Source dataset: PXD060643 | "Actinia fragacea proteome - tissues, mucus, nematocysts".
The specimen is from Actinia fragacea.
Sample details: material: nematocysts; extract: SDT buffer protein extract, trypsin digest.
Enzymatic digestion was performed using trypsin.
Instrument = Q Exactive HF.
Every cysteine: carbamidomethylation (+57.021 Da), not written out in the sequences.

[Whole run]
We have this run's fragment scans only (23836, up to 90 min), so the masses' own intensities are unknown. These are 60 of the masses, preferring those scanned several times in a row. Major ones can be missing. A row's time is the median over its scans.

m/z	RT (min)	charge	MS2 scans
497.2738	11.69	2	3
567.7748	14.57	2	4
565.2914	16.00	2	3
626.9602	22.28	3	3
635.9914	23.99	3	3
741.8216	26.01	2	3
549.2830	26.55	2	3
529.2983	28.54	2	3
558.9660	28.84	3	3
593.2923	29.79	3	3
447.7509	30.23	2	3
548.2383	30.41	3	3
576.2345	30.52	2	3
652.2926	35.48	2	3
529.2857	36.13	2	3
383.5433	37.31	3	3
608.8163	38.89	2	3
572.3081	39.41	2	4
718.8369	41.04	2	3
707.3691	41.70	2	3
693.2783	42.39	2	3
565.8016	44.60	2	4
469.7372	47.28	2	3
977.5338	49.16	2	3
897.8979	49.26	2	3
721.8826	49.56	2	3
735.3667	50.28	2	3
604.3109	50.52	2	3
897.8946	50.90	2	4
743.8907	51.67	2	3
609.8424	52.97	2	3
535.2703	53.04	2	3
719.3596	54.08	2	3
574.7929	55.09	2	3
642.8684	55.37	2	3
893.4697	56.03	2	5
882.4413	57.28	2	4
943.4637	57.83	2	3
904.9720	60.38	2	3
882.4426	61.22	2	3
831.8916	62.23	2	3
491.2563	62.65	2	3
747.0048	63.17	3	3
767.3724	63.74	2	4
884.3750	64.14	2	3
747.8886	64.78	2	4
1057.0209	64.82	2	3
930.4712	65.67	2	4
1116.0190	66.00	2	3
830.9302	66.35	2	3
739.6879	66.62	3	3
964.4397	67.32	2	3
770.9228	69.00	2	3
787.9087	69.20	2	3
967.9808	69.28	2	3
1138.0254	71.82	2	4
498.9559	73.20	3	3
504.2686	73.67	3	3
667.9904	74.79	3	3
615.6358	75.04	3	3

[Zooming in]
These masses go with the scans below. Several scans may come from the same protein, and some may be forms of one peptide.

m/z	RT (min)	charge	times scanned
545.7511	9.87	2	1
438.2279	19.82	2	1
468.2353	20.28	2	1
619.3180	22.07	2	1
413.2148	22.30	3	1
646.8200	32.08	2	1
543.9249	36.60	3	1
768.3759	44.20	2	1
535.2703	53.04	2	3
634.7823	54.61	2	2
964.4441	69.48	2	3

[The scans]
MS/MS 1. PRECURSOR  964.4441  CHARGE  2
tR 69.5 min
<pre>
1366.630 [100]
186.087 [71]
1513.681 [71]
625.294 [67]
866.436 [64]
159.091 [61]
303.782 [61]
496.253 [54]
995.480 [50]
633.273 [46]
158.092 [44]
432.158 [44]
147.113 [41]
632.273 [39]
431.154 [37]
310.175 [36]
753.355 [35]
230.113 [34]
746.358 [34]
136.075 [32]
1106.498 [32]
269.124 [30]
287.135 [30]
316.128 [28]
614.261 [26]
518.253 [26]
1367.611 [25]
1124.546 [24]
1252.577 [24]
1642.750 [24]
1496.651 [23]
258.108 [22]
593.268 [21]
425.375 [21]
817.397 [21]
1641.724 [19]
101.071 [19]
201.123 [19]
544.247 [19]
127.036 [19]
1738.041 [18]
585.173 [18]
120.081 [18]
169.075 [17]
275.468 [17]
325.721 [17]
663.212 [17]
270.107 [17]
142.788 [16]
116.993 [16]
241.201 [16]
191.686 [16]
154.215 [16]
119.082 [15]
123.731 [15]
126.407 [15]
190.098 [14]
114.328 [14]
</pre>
Best hit: NATQFNEQELQEWYK [0.99]
From: Neurocalcin homolog isoform X1 (LOC116305731, A0A6P8IWQ5, Actinia tenebrosa)
Peak identities: y10 = 1366.630 | b2 = 186.087 | y11 = 1513.681 | y4 = 625.294 | y6 = 866.436 | immonium W = 159.091 | y3 = 496.253 | y7 = 995.480 | a2 = 158.092 | y1 = 147.113 | y2 = 310.175 | y5 = 753.355 | int. TQ = 230.113 | immonium Y = 136.075 | y8-NH3 = 1106.498 | b3-H2O = 269.124 | b3 = 287.135 | int. EW = 316.128 | y9 = 1252.577 | y11-NH3 = 1496.651 | int. EQ = 258.108 | y12 = 1641.724 | immonium Q = 101.071 | b5-H2O = 544.247 | immonium F = 120.081 | b3-NH3 = 270.107

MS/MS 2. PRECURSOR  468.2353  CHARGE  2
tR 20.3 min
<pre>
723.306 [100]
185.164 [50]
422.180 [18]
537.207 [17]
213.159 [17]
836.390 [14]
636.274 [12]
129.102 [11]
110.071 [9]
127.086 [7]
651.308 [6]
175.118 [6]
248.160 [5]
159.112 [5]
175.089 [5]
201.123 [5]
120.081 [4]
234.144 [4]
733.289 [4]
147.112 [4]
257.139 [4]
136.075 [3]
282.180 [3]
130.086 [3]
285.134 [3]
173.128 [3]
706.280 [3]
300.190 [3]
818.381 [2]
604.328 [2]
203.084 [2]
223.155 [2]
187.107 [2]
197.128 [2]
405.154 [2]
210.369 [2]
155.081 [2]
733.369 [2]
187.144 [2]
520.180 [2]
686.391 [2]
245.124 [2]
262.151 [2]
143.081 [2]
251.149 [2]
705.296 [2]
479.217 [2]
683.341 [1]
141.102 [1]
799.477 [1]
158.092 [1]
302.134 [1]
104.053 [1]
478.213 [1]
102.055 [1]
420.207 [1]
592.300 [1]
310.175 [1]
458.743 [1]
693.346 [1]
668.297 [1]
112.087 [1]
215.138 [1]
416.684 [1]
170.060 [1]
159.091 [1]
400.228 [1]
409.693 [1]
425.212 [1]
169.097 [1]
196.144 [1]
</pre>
Best hit: VLSVDCSR [0.99]
From: dCMP deaminase (LOC116299601, A0A6P8IAD1, Actinia tenebrosa)
Peak identities: y6 = 723.306 | a2 = 185.164 | y3 = 422.180 | y4 = 537.207 | b2 = 213.159 | y7 = 836.390 | y5 = 636.274 | y1 = 175.118 | int. SV-CO = 159.112 | int. LS = 201.123 | b3-H2O = 282.180 | int. LS-CO = 173.128 | y6-NH3 = 706.280 | b3 = 300.190 | y7-H2O = 818.381 | int. SV = 187.107 | y3-NH3 = 405.154 | y4-NH3 = 520.180 | y2-NH3 = 245.124 | y2 = 262.151 | y6-H2O = 705.296 | y1-NH3 = 158.092 | int. SVD = 302.134 | immonium R-NH3 = 112.087 | y7-H2O++ = 409.693 | int. SV-H2O = 169.097

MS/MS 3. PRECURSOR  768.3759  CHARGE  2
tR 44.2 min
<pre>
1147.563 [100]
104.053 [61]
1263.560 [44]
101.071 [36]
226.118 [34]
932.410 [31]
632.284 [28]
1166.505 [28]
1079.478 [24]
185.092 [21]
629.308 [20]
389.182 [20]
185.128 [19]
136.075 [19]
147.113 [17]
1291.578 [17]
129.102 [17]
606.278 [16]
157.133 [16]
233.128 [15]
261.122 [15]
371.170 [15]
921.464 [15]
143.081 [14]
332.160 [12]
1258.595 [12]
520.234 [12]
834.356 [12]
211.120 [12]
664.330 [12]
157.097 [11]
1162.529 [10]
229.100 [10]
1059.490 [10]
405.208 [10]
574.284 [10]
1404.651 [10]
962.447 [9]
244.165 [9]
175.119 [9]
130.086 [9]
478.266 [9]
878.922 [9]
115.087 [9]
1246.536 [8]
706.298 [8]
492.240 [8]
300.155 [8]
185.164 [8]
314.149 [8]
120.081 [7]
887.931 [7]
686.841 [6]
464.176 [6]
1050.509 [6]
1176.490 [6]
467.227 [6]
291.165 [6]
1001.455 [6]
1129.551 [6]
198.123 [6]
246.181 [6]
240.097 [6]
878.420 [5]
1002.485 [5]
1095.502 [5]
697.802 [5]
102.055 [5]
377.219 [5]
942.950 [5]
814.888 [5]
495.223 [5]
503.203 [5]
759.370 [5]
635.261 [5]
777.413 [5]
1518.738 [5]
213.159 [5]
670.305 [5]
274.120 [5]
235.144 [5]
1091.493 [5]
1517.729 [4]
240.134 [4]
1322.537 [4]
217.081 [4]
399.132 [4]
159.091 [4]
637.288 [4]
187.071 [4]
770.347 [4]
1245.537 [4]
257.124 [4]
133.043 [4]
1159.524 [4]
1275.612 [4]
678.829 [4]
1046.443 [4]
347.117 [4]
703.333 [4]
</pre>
Best hit: YPQPEGSLGETMVK [0.99]
From: Endophilin-A3-like (LOC116296801, A0A6P8HZC3, Actinia tenebrosa)
Peak identities: y11 = 1147.563 | immonium M = 104.053 | immonium Q = 101.071 | y12-H2O++ = 629.308 | b3 = 389.182 | immonium Y = 136.075 | y1 = 147.113 | y1-H2O = 129.102 | a2 = 233.128 | b2 = 261.122 | b3-H2O = 371.170 | y9 = 921.464 | int. TMV = 332.160 | y12-NH3 = 1258.595 | y6 = 664.330 | y11++ = 574.284 | y1-NH3 = 130.086 | y4 = 478.266 | int. LGE = 300.155 | int. TMV-H2O = 314.149 | y13++ = 686.841 | y10 = 1050.509 | y11-H2O = 1129.551 | y2 = 246.181 | immonium E = 102.055 | y3 = 377.219 | precursor-H2O++ = 759.370 | y7 = 777.413 | b11 = 1159.524 | y12 = 1275.612

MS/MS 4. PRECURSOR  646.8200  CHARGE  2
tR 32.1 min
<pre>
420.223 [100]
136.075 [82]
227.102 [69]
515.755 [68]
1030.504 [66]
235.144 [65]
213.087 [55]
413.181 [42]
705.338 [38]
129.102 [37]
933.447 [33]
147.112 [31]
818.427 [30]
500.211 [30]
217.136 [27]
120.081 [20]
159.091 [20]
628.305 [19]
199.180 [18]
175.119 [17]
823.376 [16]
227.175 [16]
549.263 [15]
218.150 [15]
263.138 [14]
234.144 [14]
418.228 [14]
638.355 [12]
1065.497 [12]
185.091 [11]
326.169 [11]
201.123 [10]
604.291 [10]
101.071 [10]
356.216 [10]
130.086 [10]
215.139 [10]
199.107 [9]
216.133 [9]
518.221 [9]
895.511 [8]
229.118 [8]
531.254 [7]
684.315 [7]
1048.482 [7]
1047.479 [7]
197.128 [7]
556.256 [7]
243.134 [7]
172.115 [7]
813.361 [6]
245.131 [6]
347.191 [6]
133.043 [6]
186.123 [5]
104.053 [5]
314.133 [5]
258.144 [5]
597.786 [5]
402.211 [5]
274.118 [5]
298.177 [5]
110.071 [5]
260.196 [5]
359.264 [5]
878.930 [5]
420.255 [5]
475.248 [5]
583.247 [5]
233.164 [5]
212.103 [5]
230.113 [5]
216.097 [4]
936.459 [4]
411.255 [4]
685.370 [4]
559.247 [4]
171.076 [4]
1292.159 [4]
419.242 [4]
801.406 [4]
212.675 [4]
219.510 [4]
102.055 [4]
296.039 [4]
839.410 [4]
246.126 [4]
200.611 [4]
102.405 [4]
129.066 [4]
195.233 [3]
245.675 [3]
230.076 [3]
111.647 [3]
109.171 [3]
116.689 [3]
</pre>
Best hit: VYPDITEQEAK [0.99]
From: 5'-3' exoribonuclease (LOC116306759, A0A6P8IZS9, Actinia tenebrosa)
Peak identities: immonium Y = 136.075 | y9++ = 515.755 | y9 = 1030.504 | a2 = 235.144 | y6 = 705.338 | y1-H2O = 129.102 | y8 = 933.447 | y1 = 147.112 | y7 = 818.427 | y2 = 218.150 | b2 = 263.138 | int. PDI = 326.169 | y2-NH3 = 201.123 | y5 = 604.291 | immonium Q = 101.071 | y1-NH3 = 130.086 | int. PDITEQ = 684.315 | int. PDITE = 556.256 | b2-H2O = 245.131 | y3 = 347.191 | y4 = 475.248 | immonium E = 102.055

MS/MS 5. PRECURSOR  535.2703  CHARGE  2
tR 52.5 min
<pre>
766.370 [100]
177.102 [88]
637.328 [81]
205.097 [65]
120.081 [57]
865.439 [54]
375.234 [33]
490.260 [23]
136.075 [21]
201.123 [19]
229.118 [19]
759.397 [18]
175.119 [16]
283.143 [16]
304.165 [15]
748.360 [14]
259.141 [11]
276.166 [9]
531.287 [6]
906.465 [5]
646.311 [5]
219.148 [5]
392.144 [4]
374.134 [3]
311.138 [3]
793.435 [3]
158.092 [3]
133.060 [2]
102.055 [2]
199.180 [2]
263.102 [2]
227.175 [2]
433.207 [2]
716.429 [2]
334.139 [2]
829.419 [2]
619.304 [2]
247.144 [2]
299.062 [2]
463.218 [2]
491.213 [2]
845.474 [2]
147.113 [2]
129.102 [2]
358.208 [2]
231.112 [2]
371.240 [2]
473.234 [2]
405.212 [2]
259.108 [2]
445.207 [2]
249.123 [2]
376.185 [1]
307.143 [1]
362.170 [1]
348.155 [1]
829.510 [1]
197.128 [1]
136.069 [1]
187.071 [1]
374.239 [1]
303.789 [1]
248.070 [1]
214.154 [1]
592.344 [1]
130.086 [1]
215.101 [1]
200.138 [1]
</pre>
Best hit: GFVEFDVTR [0.99]
From: Uncharacterized protein LOC116298982 (LOC116298982, A0A6P8I668, Actinia tenebrosa)
Peak identities: y6 = 766.370 | a2 = 177.102 | y5 = 637.328 | b2 = 205.097 | immonium F = 120.081 | y7 = 865.439 | y3 = 375.234 | y4 = 490.260 | int. VT = 201.123 | int. VE = 229.118 | y1 = 175.119 | b3 = 304.165 | y6-H2O = 748.360 | y2-NH3 = 259.141 | y2 = 276.166 | int. FV-CO = 219.148 | int. EFD = 392.144 | int. EFD-H2O = 374.134 | y1-NH3 = 158.092 | immonium E = 102.055 | int. FD = 263.102 | b4 = 433.207 | int. FV = 247.144 | int. FDVT = 463.218 | int. VEFD = 491.213 | y3-NH3 = 358.208 | y4-NH3 = 473.234 | a4 = 405.212 | int. FVE = 376.185 | int. FDV = 362.170 | int. DV = 215.101

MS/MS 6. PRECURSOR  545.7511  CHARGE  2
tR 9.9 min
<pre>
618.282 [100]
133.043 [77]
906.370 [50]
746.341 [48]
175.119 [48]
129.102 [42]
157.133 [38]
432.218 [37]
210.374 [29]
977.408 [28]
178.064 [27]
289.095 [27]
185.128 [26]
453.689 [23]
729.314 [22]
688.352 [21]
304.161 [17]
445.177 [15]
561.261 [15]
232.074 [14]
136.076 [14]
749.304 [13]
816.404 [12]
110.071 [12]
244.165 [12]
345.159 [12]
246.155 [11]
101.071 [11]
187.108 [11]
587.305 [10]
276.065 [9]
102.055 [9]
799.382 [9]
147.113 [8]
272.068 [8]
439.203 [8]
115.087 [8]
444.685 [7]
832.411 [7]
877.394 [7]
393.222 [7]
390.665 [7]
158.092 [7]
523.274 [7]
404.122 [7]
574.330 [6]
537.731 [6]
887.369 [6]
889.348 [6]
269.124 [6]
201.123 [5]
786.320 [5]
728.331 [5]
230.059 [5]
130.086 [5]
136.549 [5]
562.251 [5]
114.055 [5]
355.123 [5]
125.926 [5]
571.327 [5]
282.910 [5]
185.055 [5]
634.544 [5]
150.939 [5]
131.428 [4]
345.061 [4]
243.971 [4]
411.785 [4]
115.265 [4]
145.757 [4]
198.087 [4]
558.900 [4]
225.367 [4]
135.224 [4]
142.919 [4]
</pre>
Best hit: LACQGEGAER [0.99]
From: Mitochondrial substrate carrier family protein V-like (LOC116300715, A0A6P8IFM6, Actinia tenebrosa)
Peak identities: y6 = 618.282 | immonium C(cam) = 133.043 | y8 = 906.370 | y7 = 746.341 | y1 = 175.119 | a2 = 157.133 | y4 = 432.218 | y9 = 977.408 | int. CQ = 289.095 | b2 = 185.128 | y8++ = 453.689 | y7-NH3 = 729.314 | y2 = 304.161 | y8-NH3++ = 445.177 | y5 = 561.261 | int. AC = 232.074 | b3 = 345.159 | immonium Q = 101.071 | immonium E = 102.055 | y8-H2O++ = 444.685 | y1-NH3 = 158.092 | y8-NH3 = 889.348 | y7-H2O = 728.331

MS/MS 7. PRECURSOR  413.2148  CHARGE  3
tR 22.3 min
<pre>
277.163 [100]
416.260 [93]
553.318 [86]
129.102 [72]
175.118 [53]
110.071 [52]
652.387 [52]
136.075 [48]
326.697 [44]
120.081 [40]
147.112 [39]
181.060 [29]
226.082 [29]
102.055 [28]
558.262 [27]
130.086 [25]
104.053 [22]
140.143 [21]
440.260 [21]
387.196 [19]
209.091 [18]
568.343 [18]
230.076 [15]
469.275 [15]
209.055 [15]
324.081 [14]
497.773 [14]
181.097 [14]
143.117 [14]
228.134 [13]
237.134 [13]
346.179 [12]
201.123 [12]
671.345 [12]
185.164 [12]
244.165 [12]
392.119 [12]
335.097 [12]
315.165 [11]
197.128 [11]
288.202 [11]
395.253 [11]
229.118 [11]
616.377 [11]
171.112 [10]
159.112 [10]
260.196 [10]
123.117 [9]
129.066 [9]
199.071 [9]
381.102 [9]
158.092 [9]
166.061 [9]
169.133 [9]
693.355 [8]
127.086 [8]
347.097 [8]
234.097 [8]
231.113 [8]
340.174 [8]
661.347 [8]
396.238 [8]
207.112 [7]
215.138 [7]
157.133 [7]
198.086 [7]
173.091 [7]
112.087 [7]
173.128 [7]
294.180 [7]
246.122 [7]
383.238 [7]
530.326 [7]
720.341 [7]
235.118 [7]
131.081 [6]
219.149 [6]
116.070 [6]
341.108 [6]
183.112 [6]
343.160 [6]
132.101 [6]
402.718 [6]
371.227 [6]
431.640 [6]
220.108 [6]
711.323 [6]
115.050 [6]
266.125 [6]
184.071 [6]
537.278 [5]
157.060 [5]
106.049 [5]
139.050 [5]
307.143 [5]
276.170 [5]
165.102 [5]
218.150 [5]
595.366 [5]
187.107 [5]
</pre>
Best hit: ENDGGIVHGAIR [0.99]
From: dCMP deaminase (LOC116299601, A0A6P8IAD1, Actinia tenebrosa)
Peak identities: y5++ = 277.163 | y4 = 416.260 | y5 = 553.318 | y1 = 175.118 | immonium H = 110.071 | y6 = 652.387 | y6++ = 326.697 | b2-H2O = 226.082 | a1 = 102.055 | y9++ = 440.260 | int. DGG = 230.076 | y10++ = 497.773 | int. GGI = 228.134 | y2 = 288.202 | y1-NH3 = 158.092 | immonium R-NH3 = 112.087 | y7++ = 383.238 | b3-H2O = 341.108 | int. DGGI = 343.160 | int. HGA = 266.125

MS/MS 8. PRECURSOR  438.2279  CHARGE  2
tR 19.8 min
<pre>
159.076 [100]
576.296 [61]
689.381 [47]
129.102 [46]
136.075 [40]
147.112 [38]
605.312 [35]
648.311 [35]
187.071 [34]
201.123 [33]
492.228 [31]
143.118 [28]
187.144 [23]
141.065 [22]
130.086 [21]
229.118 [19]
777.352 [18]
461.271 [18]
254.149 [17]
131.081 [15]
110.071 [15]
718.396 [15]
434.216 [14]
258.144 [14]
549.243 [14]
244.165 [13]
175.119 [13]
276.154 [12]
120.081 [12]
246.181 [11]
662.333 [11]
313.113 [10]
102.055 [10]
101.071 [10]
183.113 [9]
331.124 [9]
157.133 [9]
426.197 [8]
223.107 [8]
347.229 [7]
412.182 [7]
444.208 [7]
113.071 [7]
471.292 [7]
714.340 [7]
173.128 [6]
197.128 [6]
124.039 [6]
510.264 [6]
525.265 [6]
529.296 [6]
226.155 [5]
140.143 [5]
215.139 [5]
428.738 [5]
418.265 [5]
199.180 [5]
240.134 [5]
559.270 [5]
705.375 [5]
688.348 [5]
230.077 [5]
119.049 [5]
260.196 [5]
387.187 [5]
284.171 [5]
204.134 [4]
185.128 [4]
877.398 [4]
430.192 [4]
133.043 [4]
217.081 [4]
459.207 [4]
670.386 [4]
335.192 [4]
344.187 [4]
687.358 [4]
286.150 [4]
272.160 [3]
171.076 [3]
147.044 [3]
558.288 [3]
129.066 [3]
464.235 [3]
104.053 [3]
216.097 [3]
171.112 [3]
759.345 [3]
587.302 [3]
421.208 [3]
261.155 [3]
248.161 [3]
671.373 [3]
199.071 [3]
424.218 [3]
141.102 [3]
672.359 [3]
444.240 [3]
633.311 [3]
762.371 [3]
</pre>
Best hit: DALDNTVK [0.98]
From: Endophilin-A3-like (LOC116296801, A0A6P8HZC3, Actinia tenebrosa)
Peak identities: a2 = 159.076 | y5 = 576.296 | y6 = 689.381 | y1-H2O = 129.102 | y1 = 147.112 | b2 = 187.071 | y1-NH3 = 130.086 | y4 = 461.271 | y2 = 246.181 | int. DNT-H2O = 313.113 | int. DNT = 331.124 | y3 = 347.229 | int. LDNT = 444.208 | y5-NH3 = 559.270 | int. DNTV = 430.192 | a3 = 272.160 | y5-H2O = 558.288 | y6-H2O = 671.373 | y6-NH3 = 672.359 | y4-NH3 = 444.240

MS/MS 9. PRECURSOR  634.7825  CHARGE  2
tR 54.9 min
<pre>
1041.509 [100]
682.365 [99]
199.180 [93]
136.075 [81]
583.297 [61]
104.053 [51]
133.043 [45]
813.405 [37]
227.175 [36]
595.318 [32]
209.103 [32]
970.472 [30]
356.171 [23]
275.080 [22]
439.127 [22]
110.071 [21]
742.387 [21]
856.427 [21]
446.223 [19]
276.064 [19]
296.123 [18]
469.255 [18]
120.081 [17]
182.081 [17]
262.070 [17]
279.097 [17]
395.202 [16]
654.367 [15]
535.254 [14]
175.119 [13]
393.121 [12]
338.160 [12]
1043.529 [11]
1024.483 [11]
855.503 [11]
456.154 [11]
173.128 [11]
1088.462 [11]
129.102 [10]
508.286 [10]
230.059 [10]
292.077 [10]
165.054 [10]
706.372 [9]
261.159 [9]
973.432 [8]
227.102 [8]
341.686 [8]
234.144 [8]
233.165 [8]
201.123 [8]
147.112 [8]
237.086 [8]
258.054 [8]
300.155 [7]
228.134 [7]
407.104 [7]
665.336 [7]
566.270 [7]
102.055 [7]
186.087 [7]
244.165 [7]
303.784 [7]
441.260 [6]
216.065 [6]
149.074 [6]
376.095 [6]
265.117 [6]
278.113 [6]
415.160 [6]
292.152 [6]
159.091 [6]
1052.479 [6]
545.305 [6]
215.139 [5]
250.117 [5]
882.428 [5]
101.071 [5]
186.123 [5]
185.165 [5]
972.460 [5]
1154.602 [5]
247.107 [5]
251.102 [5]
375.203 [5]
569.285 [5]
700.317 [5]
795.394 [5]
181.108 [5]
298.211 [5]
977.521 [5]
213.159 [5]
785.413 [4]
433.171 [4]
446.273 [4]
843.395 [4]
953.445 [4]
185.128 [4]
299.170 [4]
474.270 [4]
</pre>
Best hit: HAFINVMCNY [0.99]
From: Uncharacterized protein LOC116295241 (LOC116295241, A0A6P8I1W5, Actinia tenebrosa)
Peak identities: b6 = 682.365 | immonium Y = 136.075 | b5 = 583.297 | immonium M = 104.053 | immonium C(cam) = 133.043 | b7 = 813.405 | b2 = 209.103 | b3 = 356.171 | y3-NH3 = 439.127 | immonium H = 110.071 | y2 = 296.123 | b4 = 469.255 | immonium F = 120.081 | y1 = 182.081 | y2-NH3 = 279.097 | a6 = 654.367 | b3-H2O = 338.160 | y3 = 456.154 | b8 = 973.432 | b6++ = 341.686 | b6-NH3 = 665.336 | b5-NH3 = 566.270 | a4 = 441.260 | y2-H2O = 278.113 | b5++ = 292.152 | int. FIN = 375.203 | b7-H2O = 795.394 | a2 = 181.108 | a7 = 785.413 | int. FINV = 474.270

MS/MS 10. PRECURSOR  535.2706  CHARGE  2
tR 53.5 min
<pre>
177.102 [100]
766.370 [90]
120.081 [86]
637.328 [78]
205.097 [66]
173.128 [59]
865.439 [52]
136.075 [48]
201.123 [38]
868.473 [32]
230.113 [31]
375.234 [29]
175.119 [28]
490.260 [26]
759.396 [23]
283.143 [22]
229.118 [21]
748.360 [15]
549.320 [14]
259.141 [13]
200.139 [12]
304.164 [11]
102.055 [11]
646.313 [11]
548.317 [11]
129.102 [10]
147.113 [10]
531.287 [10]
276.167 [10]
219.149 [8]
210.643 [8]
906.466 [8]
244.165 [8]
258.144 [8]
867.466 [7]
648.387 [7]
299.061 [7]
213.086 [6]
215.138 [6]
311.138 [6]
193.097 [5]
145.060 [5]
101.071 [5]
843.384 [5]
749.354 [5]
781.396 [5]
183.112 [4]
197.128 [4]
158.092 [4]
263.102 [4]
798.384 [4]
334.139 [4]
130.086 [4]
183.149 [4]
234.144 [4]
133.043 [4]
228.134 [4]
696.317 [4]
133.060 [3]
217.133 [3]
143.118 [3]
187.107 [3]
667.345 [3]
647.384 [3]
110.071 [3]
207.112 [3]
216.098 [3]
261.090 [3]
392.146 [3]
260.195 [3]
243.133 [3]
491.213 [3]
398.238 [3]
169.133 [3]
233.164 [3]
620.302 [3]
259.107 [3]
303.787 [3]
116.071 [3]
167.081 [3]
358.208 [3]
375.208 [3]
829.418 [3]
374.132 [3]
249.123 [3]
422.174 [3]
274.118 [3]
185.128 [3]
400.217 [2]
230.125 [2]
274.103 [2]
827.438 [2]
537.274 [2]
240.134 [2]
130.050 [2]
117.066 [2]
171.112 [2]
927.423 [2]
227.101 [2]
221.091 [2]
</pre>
The same precursor as scan 5. Recurring here: that scan's b3, y1, y2, y3, y4, y5, y6 and y7.
Best hit: GFVEFDVTR [0.99]
From: Uncharacterized protein LOC116298982 (LOC116298982, A0A6P8I668, Actinia tenebrosa)
Peak identities: a2 = 177.102 | y6 = 766.370 | immonium F = 120.081 | y5 = 637.328 | b2 = 205.097 | int. VT-CO = 173.128 | y7 = 865.439 | int. VT = 201.123 | y3 = 375.234 | y1 = 175.119 | y4 = 490.260 | int. VE = 229.118 | y6-H2O = 748.360 | y2-NH3 = 259.141 | b3 = 304.164 | immonium E = 102.055 | y2 = 276.167 | int. VT-H2O = 183.112 | y1-NH3 = 158.092 | int. FD = 263.102 | int. EFD = 392.146 | int. VEFD = 491.213 | y5-NH3 = 620.302 | y3-NH3 = 358.208 | int. EFD-H2O = 374.132
Likely co-fragmented peptide: SGEMMEFLK (2+), giving b2 = 145.060 | y1 = 147.113 | y2 = 260.195 | b3 = 274.103 | y5 = 667.345 | y6 = 798.384 | y7 = 927.423

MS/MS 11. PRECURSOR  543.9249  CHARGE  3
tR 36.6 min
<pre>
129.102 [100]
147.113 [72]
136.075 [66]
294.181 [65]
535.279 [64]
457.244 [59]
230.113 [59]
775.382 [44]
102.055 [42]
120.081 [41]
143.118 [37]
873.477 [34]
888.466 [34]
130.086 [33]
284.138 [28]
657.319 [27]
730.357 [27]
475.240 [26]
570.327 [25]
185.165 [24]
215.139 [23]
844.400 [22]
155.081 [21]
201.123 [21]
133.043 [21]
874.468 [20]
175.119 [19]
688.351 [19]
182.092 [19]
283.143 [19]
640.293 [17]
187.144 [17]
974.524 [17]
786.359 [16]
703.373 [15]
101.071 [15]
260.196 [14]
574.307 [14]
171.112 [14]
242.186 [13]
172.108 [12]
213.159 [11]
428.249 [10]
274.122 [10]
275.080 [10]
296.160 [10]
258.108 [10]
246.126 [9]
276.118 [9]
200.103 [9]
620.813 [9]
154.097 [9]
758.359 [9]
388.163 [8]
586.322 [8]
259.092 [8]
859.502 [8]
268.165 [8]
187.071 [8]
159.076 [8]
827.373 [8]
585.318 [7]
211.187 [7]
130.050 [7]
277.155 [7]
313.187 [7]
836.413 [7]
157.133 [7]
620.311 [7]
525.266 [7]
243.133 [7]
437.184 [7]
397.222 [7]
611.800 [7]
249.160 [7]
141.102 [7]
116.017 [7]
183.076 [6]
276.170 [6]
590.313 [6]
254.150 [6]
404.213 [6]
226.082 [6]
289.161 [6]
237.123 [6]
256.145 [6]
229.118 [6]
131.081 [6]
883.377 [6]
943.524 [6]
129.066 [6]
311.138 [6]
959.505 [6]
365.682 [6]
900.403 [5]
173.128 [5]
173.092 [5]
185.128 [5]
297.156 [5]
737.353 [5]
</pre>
Best hit: unassigned

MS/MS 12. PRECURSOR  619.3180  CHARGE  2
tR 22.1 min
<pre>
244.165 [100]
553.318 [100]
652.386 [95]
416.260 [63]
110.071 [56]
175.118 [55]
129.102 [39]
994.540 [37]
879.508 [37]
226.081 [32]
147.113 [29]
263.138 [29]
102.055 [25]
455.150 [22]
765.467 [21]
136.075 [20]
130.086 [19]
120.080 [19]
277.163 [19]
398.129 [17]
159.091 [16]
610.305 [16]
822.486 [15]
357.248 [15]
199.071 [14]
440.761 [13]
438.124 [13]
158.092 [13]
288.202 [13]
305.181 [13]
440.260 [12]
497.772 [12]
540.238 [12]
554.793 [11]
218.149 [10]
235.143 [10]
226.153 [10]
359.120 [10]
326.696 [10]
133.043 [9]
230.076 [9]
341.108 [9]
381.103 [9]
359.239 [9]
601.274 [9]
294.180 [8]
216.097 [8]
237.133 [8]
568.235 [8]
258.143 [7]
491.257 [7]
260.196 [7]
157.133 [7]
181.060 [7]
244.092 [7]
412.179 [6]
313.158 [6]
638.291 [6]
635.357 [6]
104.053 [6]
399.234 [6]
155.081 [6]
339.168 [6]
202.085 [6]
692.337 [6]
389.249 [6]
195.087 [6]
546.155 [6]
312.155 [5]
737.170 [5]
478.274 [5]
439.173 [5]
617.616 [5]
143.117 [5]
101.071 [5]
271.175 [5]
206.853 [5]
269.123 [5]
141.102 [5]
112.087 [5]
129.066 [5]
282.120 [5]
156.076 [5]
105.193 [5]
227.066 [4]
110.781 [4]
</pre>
Same neutral mass as scan 7, at another charge and at about the same time. Shared peaks include that scan's y1, y2, y4, y5, y6, y6++, y9++ and y10++.
Best hit: ENDGGIVHGAIR [0.99]
From: dCMP deaminase (LOC116299601, A0A6P8IAD1, Actinia tenebrosa)
Peak identities: y5 = 553.318 | y6 = 652.386 | y4 = 416.260 | immonium H = 110.071 | y1 = 175.118 | y10 = 994.540 | y9 = 879.508 | b2-H2O = 226.081 | a1 = 102.055 | b5-H2O = 455.150 | y7 = 765.467 | b4-H2O = 398.129 | precursor-H2O++ = 610.305 | y8 = 822.486 | y9++ iso1 = 440.761 | y1-NH3 = 158.092 | y2 = 288.202 | y9++ = 440.260 | y10++ = 497.772 | y11++ = 554.793 | b3 = 359.120 | y6++ = 326.696 | int. ND = 230.076 | b3-H2O = 341.108 | y3 = 359.239 | a2 = 216.097 | int. VH = 237.133 | b6-H2O = 568.235 | b2 = 244.092 | y6-NH3 = 635.357 | y4-NH3 = 399.234 | int. HG = 195.087 | int. GA-CO = 101.071 | y2-NH3 = 271.175 | immonium R-NH3 = 112.087 | int. GA = 129.066 | b2-NH3 = 227.066

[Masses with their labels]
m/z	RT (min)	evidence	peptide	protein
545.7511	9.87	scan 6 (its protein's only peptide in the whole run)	LACQGEGAER	Mitochondrial substrate carrier family protein V-like (A0A6P8IFM6) (rests on one peptide)
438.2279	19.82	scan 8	DALDNTVK	Endophilin-A3-like (A0A6P8HZC3)
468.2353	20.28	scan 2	VLSVDCSR	dCMP deaminase (A0A6P8IAD1)
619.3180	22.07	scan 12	ENDGGIVHGAIR	dCMP deaminase (A0A6P8IAD1)
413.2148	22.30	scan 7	ENDGGIVHGAIR	dCMP deaminase (A0A6P8IAD1)
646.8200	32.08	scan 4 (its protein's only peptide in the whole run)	VYPDITEQEAK	5'-3' exoribonuclease (A0A6P8IZS9) (rests on one peptide)
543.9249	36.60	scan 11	unknown	-
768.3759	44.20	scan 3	YPQPEGSLGETMVK	Endophilin-A3-like (A0A6P8HZC3)
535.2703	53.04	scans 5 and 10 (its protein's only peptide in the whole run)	GFVEFDVTR	Uncharacterized protein LOC116298982 (A0A6P8I668) (rests on one peptide)
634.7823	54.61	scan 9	HAFINVMCNY	Uncharacterized protein LOC116295241 (A0A6P8I1W5)
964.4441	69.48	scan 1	NATQFNEQELQEWYK	Neurocalcin homolog isoform X1 (A0A6P8IWQ5)

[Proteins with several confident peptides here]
- Scans 2, 7 and 12: 2 peptides of dCMP deaminase (LOC116299601, A0A6P8IAD1, Actinia tenebrosa). These scans cover residues 62-81 of its 411 residues.
- Scans 3 and 8: 2 peptides of Endophilin-A3-like (LOC116296801, A0A6P8HZC3, Actinia tenebrosa). These scans cover residues 86-99 and 129-136 of its 352 residues.